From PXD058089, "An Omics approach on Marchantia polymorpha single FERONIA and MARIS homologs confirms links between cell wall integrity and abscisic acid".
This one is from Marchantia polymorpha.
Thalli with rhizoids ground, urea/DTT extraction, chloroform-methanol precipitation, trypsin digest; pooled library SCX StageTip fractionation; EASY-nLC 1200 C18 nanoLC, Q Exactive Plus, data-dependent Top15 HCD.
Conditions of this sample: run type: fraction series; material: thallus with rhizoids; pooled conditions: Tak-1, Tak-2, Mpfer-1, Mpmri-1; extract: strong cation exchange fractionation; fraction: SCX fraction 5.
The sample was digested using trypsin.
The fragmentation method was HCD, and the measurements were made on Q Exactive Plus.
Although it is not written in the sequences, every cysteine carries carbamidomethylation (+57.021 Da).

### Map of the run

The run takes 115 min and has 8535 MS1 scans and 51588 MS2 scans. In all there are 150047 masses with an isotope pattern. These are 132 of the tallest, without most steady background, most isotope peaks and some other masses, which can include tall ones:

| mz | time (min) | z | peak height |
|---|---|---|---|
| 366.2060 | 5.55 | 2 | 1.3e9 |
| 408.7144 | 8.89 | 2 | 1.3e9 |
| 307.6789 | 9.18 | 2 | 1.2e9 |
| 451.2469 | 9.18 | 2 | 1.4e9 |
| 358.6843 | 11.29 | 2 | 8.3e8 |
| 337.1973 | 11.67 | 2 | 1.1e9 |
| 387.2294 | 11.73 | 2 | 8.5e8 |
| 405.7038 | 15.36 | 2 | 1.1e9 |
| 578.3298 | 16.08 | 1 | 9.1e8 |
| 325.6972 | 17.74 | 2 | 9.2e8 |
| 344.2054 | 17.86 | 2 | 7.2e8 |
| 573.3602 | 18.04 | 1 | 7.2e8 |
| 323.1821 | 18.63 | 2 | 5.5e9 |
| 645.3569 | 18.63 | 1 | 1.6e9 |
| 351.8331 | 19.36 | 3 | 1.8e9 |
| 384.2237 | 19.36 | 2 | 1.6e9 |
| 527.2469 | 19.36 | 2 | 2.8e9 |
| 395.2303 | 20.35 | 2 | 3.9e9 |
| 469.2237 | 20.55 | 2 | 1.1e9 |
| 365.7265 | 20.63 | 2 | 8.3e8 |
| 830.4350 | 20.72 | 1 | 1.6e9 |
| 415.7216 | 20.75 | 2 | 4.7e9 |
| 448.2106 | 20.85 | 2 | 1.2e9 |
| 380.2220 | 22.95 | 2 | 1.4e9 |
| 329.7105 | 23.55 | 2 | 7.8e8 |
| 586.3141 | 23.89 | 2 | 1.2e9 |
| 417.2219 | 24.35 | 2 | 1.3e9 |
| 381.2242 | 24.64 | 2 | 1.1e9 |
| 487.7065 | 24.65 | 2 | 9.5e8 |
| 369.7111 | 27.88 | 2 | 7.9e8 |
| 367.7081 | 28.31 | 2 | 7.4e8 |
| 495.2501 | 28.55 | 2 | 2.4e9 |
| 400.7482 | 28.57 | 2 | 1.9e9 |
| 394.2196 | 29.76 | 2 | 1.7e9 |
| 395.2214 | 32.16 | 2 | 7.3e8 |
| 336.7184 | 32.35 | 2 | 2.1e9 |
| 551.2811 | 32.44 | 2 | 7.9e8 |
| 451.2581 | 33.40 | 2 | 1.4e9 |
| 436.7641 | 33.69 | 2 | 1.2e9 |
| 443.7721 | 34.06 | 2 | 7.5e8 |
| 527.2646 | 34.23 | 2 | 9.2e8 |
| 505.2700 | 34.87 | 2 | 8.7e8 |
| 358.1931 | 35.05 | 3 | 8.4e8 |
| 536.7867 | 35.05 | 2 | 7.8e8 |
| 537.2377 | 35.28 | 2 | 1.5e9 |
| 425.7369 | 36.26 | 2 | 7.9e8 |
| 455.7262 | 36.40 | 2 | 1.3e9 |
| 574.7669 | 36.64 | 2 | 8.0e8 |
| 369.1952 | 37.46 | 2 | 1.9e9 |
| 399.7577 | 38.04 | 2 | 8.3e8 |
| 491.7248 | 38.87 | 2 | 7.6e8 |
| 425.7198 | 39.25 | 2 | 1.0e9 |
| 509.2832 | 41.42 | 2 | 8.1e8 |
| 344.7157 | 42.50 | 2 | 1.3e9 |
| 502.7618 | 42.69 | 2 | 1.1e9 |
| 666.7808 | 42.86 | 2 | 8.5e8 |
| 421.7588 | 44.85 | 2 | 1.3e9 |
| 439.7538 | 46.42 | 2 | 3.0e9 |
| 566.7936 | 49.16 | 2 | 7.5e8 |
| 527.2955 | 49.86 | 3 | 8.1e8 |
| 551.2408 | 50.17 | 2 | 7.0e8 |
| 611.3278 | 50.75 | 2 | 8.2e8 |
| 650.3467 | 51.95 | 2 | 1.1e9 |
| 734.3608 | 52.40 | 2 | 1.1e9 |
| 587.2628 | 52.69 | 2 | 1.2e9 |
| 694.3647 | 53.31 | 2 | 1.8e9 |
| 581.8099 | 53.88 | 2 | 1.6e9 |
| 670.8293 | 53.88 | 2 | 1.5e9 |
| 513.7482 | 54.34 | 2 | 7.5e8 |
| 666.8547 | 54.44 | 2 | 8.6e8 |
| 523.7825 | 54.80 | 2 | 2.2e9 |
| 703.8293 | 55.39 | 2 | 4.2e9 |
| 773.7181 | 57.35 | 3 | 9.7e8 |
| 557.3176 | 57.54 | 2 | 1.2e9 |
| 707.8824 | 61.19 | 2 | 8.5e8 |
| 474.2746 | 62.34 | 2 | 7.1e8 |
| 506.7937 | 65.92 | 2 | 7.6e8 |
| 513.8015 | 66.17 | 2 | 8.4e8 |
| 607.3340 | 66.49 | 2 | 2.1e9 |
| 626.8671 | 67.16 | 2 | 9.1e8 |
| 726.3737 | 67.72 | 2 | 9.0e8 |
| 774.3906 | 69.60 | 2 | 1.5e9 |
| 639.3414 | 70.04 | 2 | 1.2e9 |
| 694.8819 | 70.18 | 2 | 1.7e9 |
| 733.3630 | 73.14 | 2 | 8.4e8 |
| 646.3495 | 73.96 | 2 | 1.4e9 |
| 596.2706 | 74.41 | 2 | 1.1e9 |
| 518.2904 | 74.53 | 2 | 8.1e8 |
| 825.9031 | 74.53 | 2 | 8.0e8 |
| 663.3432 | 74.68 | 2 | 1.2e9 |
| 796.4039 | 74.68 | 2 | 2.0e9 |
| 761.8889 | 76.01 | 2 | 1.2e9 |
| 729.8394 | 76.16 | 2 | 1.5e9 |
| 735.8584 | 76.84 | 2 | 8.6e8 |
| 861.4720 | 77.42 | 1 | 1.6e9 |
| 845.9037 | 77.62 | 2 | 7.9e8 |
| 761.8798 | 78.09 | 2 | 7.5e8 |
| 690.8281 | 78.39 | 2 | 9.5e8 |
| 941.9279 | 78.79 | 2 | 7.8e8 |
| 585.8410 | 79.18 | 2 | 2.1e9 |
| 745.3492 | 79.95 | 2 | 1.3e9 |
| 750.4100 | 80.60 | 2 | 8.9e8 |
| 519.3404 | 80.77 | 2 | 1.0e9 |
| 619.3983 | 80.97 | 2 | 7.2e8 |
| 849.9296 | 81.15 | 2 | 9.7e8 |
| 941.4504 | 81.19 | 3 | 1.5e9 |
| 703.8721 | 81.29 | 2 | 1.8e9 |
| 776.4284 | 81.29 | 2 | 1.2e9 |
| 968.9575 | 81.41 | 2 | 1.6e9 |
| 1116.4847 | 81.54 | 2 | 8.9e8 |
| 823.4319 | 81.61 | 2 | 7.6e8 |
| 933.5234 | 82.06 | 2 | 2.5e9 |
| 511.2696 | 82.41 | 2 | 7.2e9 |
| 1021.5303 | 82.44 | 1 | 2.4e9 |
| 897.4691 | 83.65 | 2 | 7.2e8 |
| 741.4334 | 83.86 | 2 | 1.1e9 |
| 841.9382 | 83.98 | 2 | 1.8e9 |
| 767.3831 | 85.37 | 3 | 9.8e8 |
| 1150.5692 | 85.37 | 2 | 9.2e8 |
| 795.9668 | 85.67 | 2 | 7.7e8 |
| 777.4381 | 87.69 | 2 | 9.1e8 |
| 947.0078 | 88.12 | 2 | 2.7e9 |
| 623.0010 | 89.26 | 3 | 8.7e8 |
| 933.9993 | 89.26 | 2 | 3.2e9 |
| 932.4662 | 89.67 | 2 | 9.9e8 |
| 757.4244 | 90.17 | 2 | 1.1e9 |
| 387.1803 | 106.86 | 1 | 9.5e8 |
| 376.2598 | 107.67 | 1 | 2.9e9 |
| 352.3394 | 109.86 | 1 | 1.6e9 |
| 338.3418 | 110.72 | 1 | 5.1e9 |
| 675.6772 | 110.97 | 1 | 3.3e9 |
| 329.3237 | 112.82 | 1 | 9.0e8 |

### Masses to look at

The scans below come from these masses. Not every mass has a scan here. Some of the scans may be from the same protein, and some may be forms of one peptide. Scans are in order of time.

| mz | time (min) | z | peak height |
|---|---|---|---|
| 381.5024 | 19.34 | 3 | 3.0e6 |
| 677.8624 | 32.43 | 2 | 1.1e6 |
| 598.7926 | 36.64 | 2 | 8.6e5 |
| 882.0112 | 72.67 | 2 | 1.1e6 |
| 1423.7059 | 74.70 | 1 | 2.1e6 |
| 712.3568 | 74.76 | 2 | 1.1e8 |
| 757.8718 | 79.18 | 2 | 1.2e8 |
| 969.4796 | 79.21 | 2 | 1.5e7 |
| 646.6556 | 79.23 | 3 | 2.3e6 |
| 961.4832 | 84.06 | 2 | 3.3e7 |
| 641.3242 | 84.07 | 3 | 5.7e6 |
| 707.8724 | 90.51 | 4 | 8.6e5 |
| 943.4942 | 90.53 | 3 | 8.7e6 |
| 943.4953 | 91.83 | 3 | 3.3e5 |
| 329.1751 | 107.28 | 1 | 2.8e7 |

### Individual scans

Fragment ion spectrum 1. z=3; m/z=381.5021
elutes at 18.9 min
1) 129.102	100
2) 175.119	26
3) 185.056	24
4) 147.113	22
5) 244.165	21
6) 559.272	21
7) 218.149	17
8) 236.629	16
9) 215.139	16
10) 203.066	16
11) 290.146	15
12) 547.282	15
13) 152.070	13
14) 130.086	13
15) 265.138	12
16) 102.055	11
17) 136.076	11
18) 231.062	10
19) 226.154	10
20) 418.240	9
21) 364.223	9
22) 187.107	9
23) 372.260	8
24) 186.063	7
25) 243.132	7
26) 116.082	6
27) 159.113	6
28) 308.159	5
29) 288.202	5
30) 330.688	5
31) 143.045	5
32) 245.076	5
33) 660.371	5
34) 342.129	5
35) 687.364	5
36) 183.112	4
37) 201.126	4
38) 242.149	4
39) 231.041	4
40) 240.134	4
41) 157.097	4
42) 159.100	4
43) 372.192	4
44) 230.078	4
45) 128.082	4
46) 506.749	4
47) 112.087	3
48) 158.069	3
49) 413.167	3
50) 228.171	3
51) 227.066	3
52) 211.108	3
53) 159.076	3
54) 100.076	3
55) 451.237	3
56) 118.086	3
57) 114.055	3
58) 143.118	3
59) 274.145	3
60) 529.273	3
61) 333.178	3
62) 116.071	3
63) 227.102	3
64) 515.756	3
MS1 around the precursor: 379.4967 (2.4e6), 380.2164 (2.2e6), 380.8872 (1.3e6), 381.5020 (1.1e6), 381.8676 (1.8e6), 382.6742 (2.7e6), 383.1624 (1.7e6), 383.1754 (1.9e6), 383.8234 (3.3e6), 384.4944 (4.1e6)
Assigned peaks: none made
Best hit: no confident match

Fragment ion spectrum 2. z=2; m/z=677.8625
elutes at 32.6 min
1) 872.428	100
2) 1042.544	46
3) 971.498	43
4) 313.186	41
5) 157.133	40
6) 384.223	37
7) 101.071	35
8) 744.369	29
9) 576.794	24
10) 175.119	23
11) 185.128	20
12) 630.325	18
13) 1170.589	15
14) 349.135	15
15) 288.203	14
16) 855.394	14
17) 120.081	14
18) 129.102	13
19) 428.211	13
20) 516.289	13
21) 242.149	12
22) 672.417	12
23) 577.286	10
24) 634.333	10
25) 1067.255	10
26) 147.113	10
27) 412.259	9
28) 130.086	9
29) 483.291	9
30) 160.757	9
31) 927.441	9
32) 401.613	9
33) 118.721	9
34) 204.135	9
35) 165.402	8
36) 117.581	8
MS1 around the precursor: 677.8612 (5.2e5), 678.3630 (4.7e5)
Assigned peaks: 175.119 (y1); 288.203 (y2); 516.289 (y4); 630.325 (y5); 744.369 (y6); 872.428 (y7); 971.498 (y8); 1042.544 (y9); 1170.589 (y10); 185.128 (b2); 313.186 (b3); 384.223 (b4); 483.291 (b5); 855.394 (y7-NH3); 428.211 (y7-NH3²⁺); 577.286 (y10-NH3²⁺); 157.133 (a2); 242.149 (internal-LQ); 101.071 (imm Q)
Best hit: ALQAVQNNNNIR
Certainty: 99%
Also possible: none in contention
Protein: RecQ mediated genome instability protein 1 OB-fold domain-containing protein (AXG93_673s1240, A0A176WIJ2)

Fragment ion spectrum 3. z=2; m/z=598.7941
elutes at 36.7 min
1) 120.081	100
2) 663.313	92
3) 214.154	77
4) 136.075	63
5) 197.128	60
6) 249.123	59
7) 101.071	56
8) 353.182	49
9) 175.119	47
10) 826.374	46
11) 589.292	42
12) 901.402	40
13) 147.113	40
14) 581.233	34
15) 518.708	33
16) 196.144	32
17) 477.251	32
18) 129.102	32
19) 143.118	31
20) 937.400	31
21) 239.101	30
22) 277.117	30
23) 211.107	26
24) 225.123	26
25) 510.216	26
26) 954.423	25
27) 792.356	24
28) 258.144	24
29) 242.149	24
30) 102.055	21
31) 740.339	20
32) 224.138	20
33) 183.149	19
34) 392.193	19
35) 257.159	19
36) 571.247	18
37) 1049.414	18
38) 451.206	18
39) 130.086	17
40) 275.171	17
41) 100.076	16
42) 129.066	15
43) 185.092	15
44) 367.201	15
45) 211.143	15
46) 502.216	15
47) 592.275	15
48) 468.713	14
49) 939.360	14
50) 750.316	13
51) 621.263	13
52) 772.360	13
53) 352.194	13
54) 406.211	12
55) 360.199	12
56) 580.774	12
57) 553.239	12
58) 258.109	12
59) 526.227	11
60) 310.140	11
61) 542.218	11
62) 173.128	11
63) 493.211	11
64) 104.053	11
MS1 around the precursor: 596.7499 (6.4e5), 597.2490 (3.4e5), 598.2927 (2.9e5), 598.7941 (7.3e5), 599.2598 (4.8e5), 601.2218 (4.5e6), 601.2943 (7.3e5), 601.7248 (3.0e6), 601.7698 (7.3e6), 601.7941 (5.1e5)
Assigned peaks: 147.113 (y1); 275.171 (y2); 406.211 (y3); 477.251 (y4); 663.313 (y6); 826.374 (y7); 954.423 (y8); 242.149 (b2); 129.102 (y1-H2O); 130.086 (y1-NH3); 257.159 (y2-H2O); 258.144 (y2-NH3); 937.400 (y8-NH3); 468.713 (y8-H2O²⁺); 224.138 (b2-H2O); 225.123 (b2-NH3); 352.194 (b3-H2O); 353.182 (b3-NH3); 772.360 (b7-H2O); 101.071 (a1); 214.154 (a2); 589.292 (prec-H2O²⁺); 258.109 (internal-GEA); 102.055 (imm E); 104.053 (imm M); 136.075 (imm Y)
Best hit: QIQYGEAMQK isolated at M+1
Certainty: 99%
Also possible: none in contention
Protein: Alpha/beta hydrolase fold-3 domain-containing protein (AXG93_2587s1190, A0A176WRE1)

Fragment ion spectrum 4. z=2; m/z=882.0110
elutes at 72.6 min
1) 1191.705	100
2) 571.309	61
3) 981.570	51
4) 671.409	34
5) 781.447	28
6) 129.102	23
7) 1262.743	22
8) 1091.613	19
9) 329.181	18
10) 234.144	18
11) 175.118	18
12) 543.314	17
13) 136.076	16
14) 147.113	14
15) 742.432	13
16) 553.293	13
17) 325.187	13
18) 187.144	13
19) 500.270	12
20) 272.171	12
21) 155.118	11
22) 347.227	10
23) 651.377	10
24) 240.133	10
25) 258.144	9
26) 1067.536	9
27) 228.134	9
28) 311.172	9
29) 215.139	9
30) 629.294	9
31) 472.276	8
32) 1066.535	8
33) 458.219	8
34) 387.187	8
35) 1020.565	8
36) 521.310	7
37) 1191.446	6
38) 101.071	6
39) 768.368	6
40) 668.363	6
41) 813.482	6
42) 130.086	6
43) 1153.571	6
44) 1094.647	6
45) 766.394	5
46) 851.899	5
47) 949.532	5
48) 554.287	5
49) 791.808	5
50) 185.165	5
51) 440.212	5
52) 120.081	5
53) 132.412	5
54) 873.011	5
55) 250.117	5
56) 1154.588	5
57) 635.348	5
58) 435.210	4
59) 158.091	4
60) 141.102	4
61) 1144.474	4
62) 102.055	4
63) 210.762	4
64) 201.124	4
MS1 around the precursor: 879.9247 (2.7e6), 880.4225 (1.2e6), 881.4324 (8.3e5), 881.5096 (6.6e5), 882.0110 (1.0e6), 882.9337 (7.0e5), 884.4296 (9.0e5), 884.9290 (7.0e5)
Assigned peaks: 147.113 (y1); 234.144 (y2); 347.227 (y3); 671.409 (y6); 813.482 (y8); 981.570 (y10); 1094.647 (y11); 1191.705 (y12); 1262.743 (y13); 258.144 (b2); 387.187 (b3); 500.270 (b4); 571.309 (b5); 668.363 (b6); 781.447 (b7); 949.532 (b9); 1020.565 (b10); 1091.613 (b11); 129.102 (y1-H2O); 130.086 (y1-NH3); 240.133 (b2-H2O); 553.293 (b5-H2O); 554.287 (b5-NH3); 472.276 (a4); 543.314 (a5); 201.124 (internal-IS); 228.134 (internal-VQ); 311.172 (internal-PAAA); 325.187 (internal-PVQ); 329.181 (internal-QIS); 521.310 (internal-PLPAAA); 101.071 (imm Q); 102.055 (imm E)
Best hit: KEELAPLPAAAPVQISK isolated at M+1
Certainty: 99%
Also possible: none in contention
Protein: RecQ mediated genome instability protein 1 OB-fold domain-containing protein (AXG93_673s1240, A0A176WIJ2)

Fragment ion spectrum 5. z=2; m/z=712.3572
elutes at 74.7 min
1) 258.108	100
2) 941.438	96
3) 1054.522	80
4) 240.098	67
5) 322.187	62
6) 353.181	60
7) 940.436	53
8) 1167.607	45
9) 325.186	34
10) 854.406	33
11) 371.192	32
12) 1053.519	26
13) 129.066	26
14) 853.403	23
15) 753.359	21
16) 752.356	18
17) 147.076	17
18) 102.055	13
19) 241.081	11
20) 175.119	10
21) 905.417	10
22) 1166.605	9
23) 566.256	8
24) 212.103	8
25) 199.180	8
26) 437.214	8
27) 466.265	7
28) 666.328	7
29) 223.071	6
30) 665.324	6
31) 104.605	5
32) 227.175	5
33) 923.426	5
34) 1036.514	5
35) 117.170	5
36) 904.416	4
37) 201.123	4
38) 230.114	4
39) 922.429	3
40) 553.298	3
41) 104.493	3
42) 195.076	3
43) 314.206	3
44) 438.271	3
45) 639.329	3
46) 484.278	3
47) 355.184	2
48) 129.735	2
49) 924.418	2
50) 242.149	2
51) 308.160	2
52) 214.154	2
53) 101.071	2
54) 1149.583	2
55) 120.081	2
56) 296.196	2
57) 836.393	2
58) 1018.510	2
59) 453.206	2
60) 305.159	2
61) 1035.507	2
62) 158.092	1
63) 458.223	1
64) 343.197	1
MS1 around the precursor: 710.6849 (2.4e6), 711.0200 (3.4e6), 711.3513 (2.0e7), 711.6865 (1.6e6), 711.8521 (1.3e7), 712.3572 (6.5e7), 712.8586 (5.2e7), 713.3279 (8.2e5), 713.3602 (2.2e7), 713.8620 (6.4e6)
Assigned peaks: 175.119 (y1); 322.187 (y2); 437.214 (y3); 566.256 (y4); 665.324 (y5); 752.356 (y6); 853.403 (y7); 940.436 (y8); 1053.519 (y9); 1166.605 (y10); 258.108 (b2); 371.192 (b3); 484.278 (b4); 158.092 (y1-NH3); 305.159 (y2-NH3); 922.429 (y8-H2O); 1035.507 (y9-H2O); 1149.583 (y10-NH3); 240.098 (b2-H2O); 241.081 (b2-NH3); 353.181 (b3-H2O); 466.265 (b4-H2O); 553.298 (b5-H2O); 102.055 (a1); 230.114 (a2); 343.197 (a3); 199.180 (internal-IL-CO); 201.123 (internal-LS); 214.154 (internal-QI-CO); 227.175 (internal-IL); 242.149 (internal-QI); 296.196 (internal-ILS-H2O); 314.206 (internal-ILS); 101.071 (imm Q); 120.081 (imm F)
Best hit: EQILSTSVEDFR
Certainty: 99%
Also possible: none in contention
Protein: Peptidase M16C associated domain-containing protein (Mp_4g12970, A0AAF6B9C8)

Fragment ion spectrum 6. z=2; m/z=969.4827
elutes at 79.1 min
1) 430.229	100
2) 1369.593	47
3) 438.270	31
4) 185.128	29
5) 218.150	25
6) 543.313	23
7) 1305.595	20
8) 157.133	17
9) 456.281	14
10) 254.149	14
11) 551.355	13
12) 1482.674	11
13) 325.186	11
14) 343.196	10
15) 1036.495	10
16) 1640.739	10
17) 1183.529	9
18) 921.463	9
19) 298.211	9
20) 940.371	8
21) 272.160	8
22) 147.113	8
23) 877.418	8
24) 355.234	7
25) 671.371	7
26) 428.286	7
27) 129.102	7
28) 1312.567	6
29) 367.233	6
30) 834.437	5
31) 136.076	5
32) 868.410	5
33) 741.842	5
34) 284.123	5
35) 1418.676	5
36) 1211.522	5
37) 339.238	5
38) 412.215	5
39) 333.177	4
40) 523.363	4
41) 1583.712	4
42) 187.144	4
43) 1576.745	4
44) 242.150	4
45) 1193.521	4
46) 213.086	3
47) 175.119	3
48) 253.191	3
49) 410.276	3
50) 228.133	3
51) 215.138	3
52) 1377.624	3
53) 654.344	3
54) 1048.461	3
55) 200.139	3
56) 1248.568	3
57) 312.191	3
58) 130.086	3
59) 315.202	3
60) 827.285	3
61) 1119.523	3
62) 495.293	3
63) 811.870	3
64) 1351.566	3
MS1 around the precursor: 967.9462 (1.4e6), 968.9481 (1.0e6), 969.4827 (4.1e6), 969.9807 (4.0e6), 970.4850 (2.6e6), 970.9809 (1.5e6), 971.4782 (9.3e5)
Assigned peaks: 147.113 (y1); 218.150 (y2); 333.177 (y3); 430.229 (y4); 543.313 (y5); 671.371 (y6); 834.437 (y7); 921.463 (y8); 1036.495 (y9); 1183.529 (y10); 1312.567 (y11); 1369.593 (y12); 1482.674 (y13); 741.842 (y13²⁺); 1583.712 (y14); 1640.739 (y15); 877.418 (y16²⁺); 185.128 (b2); 298.211 (b3); 355.234 (b4); 456.281 (b5); 129.102 (y1-H2O); 130.086 (y1-NH3); 200.139 (y2-H2O); 412.215 (y4-H2O); 654.344 (y6-NH3); 1119.523 (y10-CH4SO); 1248.568 (y11-CH4SO); 1305.595 (y12-CH4SO); 1418.676 (y13-CH4SO); 1576.745 (y15-CH4SO); 811.870 (y15-H2O²⁺); 868.410 (y16-H2O²⁺); 438.270 (b5-H2O); 551.355 (b6-H2O); 1377.624 (b13-H2O); 157.133 (a2); 428.286 (a5); 187.144 (internal-TI-CO); 213.086 (internal-PD); 215.138 (internal-TI); 242.150 (internal-QL); 254.149 (internal-IGT-H2O); 272.160 (internal-IGT); 284.123 (internal-PDA); 136.076 (imm Y)
Best hit: AIIGTIGEM[+15.9949]DSYQLPDAK
Certainty: 99%
Also possible: none in contention
Protein: Peptidase M16C associated domain-containing protein (Mp_4g12970, A0AAF6B9C8)

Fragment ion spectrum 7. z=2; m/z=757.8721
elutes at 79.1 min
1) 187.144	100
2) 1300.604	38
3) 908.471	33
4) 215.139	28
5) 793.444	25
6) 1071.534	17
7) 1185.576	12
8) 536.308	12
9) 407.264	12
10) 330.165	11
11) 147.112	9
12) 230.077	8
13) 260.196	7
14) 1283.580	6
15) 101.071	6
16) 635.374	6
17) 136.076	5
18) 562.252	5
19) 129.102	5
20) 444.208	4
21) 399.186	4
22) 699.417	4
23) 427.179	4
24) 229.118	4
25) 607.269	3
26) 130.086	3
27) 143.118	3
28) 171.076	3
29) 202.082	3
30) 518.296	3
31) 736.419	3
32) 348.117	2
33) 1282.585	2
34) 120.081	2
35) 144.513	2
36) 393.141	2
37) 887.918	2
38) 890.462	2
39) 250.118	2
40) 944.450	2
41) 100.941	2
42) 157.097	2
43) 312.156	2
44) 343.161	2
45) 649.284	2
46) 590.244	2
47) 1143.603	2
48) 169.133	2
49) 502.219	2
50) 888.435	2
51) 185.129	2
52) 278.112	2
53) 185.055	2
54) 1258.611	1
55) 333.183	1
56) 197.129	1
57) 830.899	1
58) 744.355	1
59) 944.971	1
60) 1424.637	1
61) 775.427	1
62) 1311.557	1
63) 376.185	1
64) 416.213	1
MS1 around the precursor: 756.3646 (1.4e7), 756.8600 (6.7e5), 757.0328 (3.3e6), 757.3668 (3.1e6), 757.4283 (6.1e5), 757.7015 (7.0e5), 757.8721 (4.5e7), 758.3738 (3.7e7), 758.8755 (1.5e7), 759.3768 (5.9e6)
Assigned peaks: 147.112 (y1); 260.196 (y2); 407.264 (y3); 536.308 (y4); 635.374 (y5); 736.419 (y6); 793.444 (y7); 908.471 (y8); 1071.534 (y9); 1185.576 (y10); 1300.604 (y11); 215.139 (b2); 330.165 (b3); 444.208 (b4); 607.269 (b5); 129.102 (y1-H2O); 130.086 (y1-NH3); 518.296 (y4-H2O); 775.427 (y7-H2O); 890.462 (y8-H2O); 1282.585 (y11-H2O); 1283.580 (y11-NH3); 197.129 (b2-H2O); 312.156 (b3-H2O); 427.179 (b4-NH3); 590.244 (b5-NH3); 187.144 (a2); 416.213 (a4); 202.082 (internal-DN-CO); 229.118 (internal-LD); 230.077 (internal-DN); 250.118 (internal-NY-CO); 278.112 (internal-NY); 343.161 (internal-LDN); 376.185 (internal-VEF); 393.141 (internal-DNY); 120.081 (imm F); 136.076 (imm Y)
Best hit: TLDNYDGTVEFLK
Certainty: 99%
Also possible: none in contention
Protein: Peptidase M16C associated domain-containing protein (Mp_4g12970, A0AAF6B9C8)

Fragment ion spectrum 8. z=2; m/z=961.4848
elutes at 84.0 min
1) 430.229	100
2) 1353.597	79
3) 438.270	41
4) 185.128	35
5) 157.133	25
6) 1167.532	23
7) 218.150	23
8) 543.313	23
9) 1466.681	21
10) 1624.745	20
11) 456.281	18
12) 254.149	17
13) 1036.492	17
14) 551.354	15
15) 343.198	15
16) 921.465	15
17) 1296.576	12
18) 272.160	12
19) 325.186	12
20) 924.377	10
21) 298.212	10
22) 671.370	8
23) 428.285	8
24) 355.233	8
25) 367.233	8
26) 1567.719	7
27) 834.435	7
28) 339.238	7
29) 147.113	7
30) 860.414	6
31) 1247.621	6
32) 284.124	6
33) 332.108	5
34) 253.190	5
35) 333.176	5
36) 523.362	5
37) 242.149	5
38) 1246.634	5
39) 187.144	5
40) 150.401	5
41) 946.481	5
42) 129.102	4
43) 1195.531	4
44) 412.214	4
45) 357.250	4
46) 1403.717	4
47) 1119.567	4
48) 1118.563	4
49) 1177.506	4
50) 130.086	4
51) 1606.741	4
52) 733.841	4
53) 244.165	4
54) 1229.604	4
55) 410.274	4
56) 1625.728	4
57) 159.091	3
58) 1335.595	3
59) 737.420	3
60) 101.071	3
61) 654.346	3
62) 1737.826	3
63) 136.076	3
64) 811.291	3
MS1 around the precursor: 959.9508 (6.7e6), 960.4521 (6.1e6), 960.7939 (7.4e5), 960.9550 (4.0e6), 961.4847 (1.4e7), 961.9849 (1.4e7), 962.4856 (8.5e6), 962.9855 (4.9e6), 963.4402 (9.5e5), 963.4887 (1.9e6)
Relative to scan 6, this peptide measures about 16.00 Da lighter. The peaks in common include that scan's y2, y3, y4, y5, y6, y7, y8 and y9. Shifted by that mass, divided by the ion's charge: scan 6's y10 to 1167.532, y11 to 1296.576, y12 to 1353.597, y13 to 1466.681, y13²⁺ to 733.841.
Assigned peaks: 147.113 (y1); 218.150 (y2); 333.176 (y3); 430.229 (y4); 543.313 (y5); 671.370 (y6); 834.435 (y7); 921.465 (y8); 1036.492 (y9); 1167.532 (y10); 1296.576 (y11); 1353.597 (y12); 1466.681 (y13); 733.841 (y13²⁺); 1567.719 (y14); 1624.745 (y15); 1737.826 (y16); 185.128 (b2); 298.212 (b3); 355.233 (b4); 456.281 (b5); 129.102 (y1-H2O); 130.086 (y1-NH3); 412.214 (y4-H2O); 654.346 (y6-NH3); 1335.595 (y12-H2O); 1606.741 (y15-H2O); 860.414 (y16-H2O²⁺); 438.270 (b5-H2O); 551.354 (b6-H2O); 737.420 (b8-H2O); 157.133 (a2); 428.285 (a5); 242.149 (internal-QL); 254.149 (internal-IGT-H2O); 272.160 (internal-IGT); 284.124 (internal-PDA); 101.071 (imm Q); 136.076 (imm Y)
Best hit: AIIGTIGEMDSYQLPDAK
Certainty: 99%
Also possible: none in contention
Protein: Peptidase M16C associated domain-containing protein (Mp_4g12970, A0AAF6B9C8)

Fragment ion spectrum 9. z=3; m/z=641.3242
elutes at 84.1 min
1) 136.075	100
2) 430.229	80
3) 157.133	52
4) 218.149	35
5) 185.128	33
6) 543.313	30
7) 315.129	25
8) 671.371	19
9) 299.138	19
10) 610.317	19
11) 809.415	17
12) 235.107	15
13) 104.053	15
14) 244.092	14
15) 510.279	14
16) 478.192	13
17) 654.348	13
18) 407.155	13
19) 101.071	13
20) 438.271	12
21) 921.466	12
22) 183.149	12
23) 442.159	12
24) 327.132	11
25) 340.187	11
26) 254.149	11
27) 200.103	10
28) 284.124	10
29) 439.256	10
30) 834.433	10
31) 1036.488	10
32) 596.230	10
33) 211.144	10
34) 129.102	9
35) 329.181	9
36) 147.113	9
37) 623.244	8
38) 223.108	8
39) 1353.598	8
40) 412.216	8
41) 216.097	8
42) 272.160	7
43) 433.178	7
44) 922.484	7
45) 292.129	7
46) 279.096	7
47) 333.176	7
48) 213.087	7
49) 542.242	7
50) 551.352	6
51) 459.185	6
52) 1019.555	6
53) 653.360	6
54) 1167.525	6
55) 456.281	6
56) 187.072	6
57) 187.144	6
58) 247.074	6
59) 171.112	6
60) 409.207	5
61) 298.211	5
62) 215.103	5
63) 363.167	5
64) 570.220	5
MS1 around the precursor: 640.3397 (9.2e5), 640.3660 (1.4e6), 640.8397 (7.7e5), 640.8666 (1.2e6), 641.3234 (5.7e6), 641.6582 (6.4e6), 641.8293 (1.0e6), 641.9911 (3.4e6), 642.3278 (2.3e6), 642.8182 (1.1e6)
Same neutral mass as scan 8, in a different charge state and at about the same time. Recurring here: scan 8's y4, y5, y6, y7, y8, y9, y10 and y12.
Assigned peaks: 147.113 (y1); 218.149 (y2); 333.176 (y3); 430.229 (y4); 543.313 (y5); 272.160 (y5²⁺); 671.371 (y6); 834.433 (y7); 921.466 (y8); 1036.488 (y9); 1167.525 (y10); 1353.598 (y12); 185.128 (b2); 298.211 (b3); 456.281 (b5); 129.102 (y1-H2O); 412.216 (y4-H2O); 653.360 (y6-H2O); 654.348 (y6-NH3); 409.207 (y7-NH3²⁺); 438.271 (b5-H2O); 551.352 (b6-H2O); 157.133 (a2); 171.112 (internal-IG); 183.149 (internal-LP-CO); 187.072 (internal-GE); 211.144 (internal-LP); 213.087 (internal-PD); 247.074 (internal-MD); 284.124 (internal-PDA); 292.129 (internal-YQ); 329.181 (internal-GTIG); 101.071 (imm Q); 104.053 (imm M); 136.075 (imm Y)
Best hit: AIIGTIGEMDSYQLPDAK
Certainty: 99%
Also possible: none in contention
Protein: Peptidase M16C associated domain-containing protein (Mp_4g12970, A0AAF6B9C8)

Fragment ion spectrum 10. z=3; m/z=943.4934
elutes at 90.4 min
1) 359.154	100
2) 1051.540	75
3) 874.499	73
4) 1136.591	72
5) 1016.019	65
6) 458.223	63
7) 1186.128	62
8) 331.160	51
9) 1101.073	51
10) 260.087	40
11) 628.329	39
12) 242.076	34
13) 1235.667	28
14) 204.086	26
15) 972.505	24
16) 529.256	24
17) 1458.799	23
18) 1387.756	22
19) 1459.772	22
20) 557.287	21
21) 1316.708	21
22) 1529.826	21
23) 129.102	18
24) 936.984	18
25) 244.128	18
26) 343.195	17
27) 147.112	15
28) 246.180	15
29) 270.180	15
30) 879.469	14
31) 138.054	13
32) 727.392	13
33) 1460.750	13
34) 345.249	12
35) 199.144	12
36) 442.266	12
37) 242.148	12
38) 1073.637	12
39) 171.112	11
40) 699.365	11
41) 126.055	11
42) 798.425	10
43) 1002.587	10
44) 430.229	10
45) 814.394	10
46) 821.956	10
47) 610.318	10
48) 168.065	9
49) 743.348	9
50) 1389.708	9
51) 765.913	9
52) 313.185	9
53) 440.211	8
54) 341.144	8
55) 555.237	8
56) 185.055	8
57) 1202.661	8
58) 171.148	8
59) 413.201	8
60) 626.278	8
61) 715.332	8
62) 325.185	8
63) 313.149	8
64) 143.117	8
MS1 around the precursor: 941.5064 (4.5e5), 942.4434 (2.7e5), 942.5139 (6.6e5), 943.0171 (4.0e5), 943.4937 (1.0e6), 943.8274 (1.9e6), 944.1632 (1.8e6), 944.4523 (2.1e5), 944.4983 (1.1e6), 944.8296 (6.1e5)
Assigned peaks: 147.112 (y1); 246.180 (y2); 345.249 (y3); 874.499 (y8); 1002.587 (y9); 1073.637 (y10); 1202.661 (y11); 1316.708 (y12); 1387.756 (y13); 1458.799 (y14); 1529.826 (y15); 821.956 (y16²⁺); 879.469 (y17²⁺); 936.984 (y18²⁺); 972.505 (y19²⁺); 1016.019 (y20²⁺); 1051.540 (y21²⁺); 1101.073 (y22²⁺); 1136.591 (y23²⁺); 1186.128 (y24²⁺); 1235.667 (y25²⁺); 260.087 (b3); 359.154 (b4); 458.223 (b5); 557.287 (b6); 628.329 (b7); 727.392 (b8); 798.425 (b9); 129.102 (y1-H2O); 442.266 (y4-H2O); 185.055 (b2-H2O); 242.076 (b3-H2O); 341.144 (b4-H2O); 440.211 (b5-H2O); 610.318 (b7-H2O); 331.160 (a4); 430.229 (a5); 143.117 (internal-VA-CO); 171.112 (internal-VA); 171.148 (internal-VV-CO); 199.144 (internal-VV); 242.148 (internal-AVA); 244.128 (internal-SGV); 270.180 (internal-VVA); 343.195 (internal-SGVV)
Best hit: DSGVVVAVASADDIAAANEAKPGFLDVVK
Certainty: 99%
Also possible: none in contention
Protein: Peptidase M16C associated domain-containing protein (Mp_4g12970, A0AAF6B9C8)

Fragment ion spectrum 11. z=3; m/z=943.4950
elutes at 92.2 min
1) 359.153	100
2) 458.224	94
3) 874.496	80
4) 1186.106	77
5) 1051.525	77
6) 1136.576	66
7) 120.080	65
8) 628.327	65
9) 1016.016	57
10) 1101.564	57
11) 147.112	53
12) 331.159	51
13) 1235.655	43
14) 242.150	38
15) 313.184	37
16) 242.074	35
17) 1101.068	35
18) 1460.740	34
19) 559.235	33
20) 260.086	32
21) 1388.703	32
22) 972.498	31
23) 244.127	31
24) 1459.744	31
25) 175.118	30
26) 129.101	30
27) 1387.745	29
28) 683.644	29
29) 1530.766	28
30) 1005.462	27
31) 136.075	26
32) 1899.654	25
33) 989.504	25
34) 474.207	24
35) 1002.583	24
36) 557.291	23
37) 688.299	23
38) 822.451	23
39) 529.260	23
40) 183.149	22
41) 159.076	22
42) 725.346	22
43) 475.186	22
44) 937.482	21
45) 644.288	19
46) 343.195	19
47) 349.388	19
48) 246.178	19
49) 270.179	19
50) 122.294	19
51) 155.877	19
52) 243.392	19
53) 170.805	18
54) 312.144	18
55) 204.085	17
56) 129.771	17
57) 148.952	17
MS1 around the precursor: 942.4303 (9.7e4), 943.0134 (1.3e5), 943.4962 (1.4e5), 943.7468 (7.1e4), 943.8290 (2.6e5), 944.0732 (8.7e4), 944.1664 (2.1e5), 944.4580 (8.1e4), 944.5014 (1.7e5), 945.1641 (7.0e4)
The same precursor as scan 10, but 2 min later. The peaks in common include that scan's y13, y19²⁺, y20²⁺, y21²⁺, y22²⁺, y23²⁺, y24²⁺ and y25²⁺.
Assigned peaks: 147.112 (y1); 246.178 (y2); 874.496 (y8); 1002.583 (y9); 1387.745 (y13); 972.498 (y19²⁺); 1016.016 (y20²⁺); 1051.525 (y21²⁺); 1101.068 (y22²⁺); 1136.576 (y23²⁺); 1186.106 (y24²⁺); 1235.655 (y25²⁺); 260.086 (b3); 359.153 (b4); 458.224 (b5); 557.291 (b6); 628.327 (b7); 129.101 (y1-H2O); 242.074 (b3-H2O); 331.159 (a4); 937.482 (prec-H2O³⁺); 159.076 (internal-AS); 242.150 (internal-AVA); 244.127 (internal-SGV); 270.179 (internal-VVA); 343.195 (internal-SGVV); 120.080 (imm F); 1101.564 (y22²⁺ 13C)
Best hit: DSGVVVAVASADDIAAANEAKPGFLDVVK
Certainty: 90%
Also possible: none in contention
Protein: Peptidase M16C associated domain-containing protein (Mp_4g12970, A0AAF6B9C8)

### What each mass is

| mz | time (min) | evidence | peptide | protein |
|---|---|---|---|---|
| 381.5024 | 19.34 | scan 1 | no label | - |
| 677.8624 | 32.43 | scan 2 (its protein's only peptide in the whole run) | ALQAVQNNNNIR | RecQ mediated genome instability protein 1 OB-fold domain-containing protein (A0A176WIJ2) (rests on one peptide) |
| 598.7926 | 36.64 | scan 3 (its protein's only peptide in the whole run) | QIQYGEAMQK isolated at M+1 | Alpha/beta hydrolase fold-3 domain-containing protein (A0A176WRE1) (rests on one peptide) |
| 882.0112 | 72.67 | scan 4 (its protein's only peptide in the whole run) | KEELAPLPAAAPVQISK isolated at M+1 | RecQ mediated genome instability protein 1 OB-fold domain-containing protein (A0A176WIJ2) (rests on one peptide) |
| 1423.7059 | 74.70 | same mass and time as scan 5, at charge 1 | EQILSTSVEDFR | Peptidase M16C associated domain-containing protein (A0AAF6B9C8) |
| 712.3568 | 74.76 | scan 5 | EQILSTSVEDFR | Peptidase M16C associated domain-containing protein (A0AAF6B9C8) |
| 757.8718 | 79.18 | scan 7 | TLDNYDGTVEFLK | Peptidase M16C associated domain-containing protein (A0AAF6B9C8) |
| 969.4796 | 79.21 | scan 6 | AIIGTIGEM[+15.9949]DSYQLPDAK | Peptidase M16C associated domain-containing protein (A0AAF6B9C8) |
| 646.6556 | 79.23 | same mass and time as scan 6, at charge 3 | AIIGTIGEM[+15.9949]DSYQLPDAK | Peptidase M16C associated domain-containing protein (A0AAF6B9C8) |
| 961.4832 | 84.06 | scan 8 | AIIGTIGEMDSYQLPDAK | Peptidase M16C associated domain-containing protein (A0AAF6B9C8) |
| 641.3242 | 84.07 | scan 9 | AIIGTIGEMDSYQLPDAK | Peptidase M16C associated domain-containing protein (A0AAF6B9C8) |
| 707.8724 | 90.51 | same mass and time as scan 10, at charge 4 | DSGVVVAVASADDIAAANEAKPGFLDVVK | Peptidase M16C associated domain-containing protein (A0AAF6B9C8) |
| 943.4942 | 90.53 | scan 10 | DSGVVVAVASADDIAAANEAKPGFLDVVK | Peptidase M16C associated domain-containing protein (A0AAF6B9C8) |
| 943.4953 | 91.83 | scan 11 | DSGVVVAVASADDIAAANEAKPGFLDVVK | Peptidase M16C associated domain-containing protein (A0AAF6B9C8) |
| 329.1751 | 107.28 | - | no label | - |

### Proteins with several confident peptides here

- Scans 2 and 4: 2 peptides of RecQ mediated genome instability protein 1 OB-fold domain-containing protein (AXG93_673s1240, A0A176WIJ2). These scans cover residues 206-217 and 242-258 of its 578 residues.
- Scans 5, 6, 7, 8, 9, 10 and 11: 4 peptides of Peptidase M16C associated domain-containing protein (Mp_4g12970, A0AAF6B9C8). These scans cover residues 972-984, 996-1013, 1035-1046 and 1057-1085 of its 1087 residues.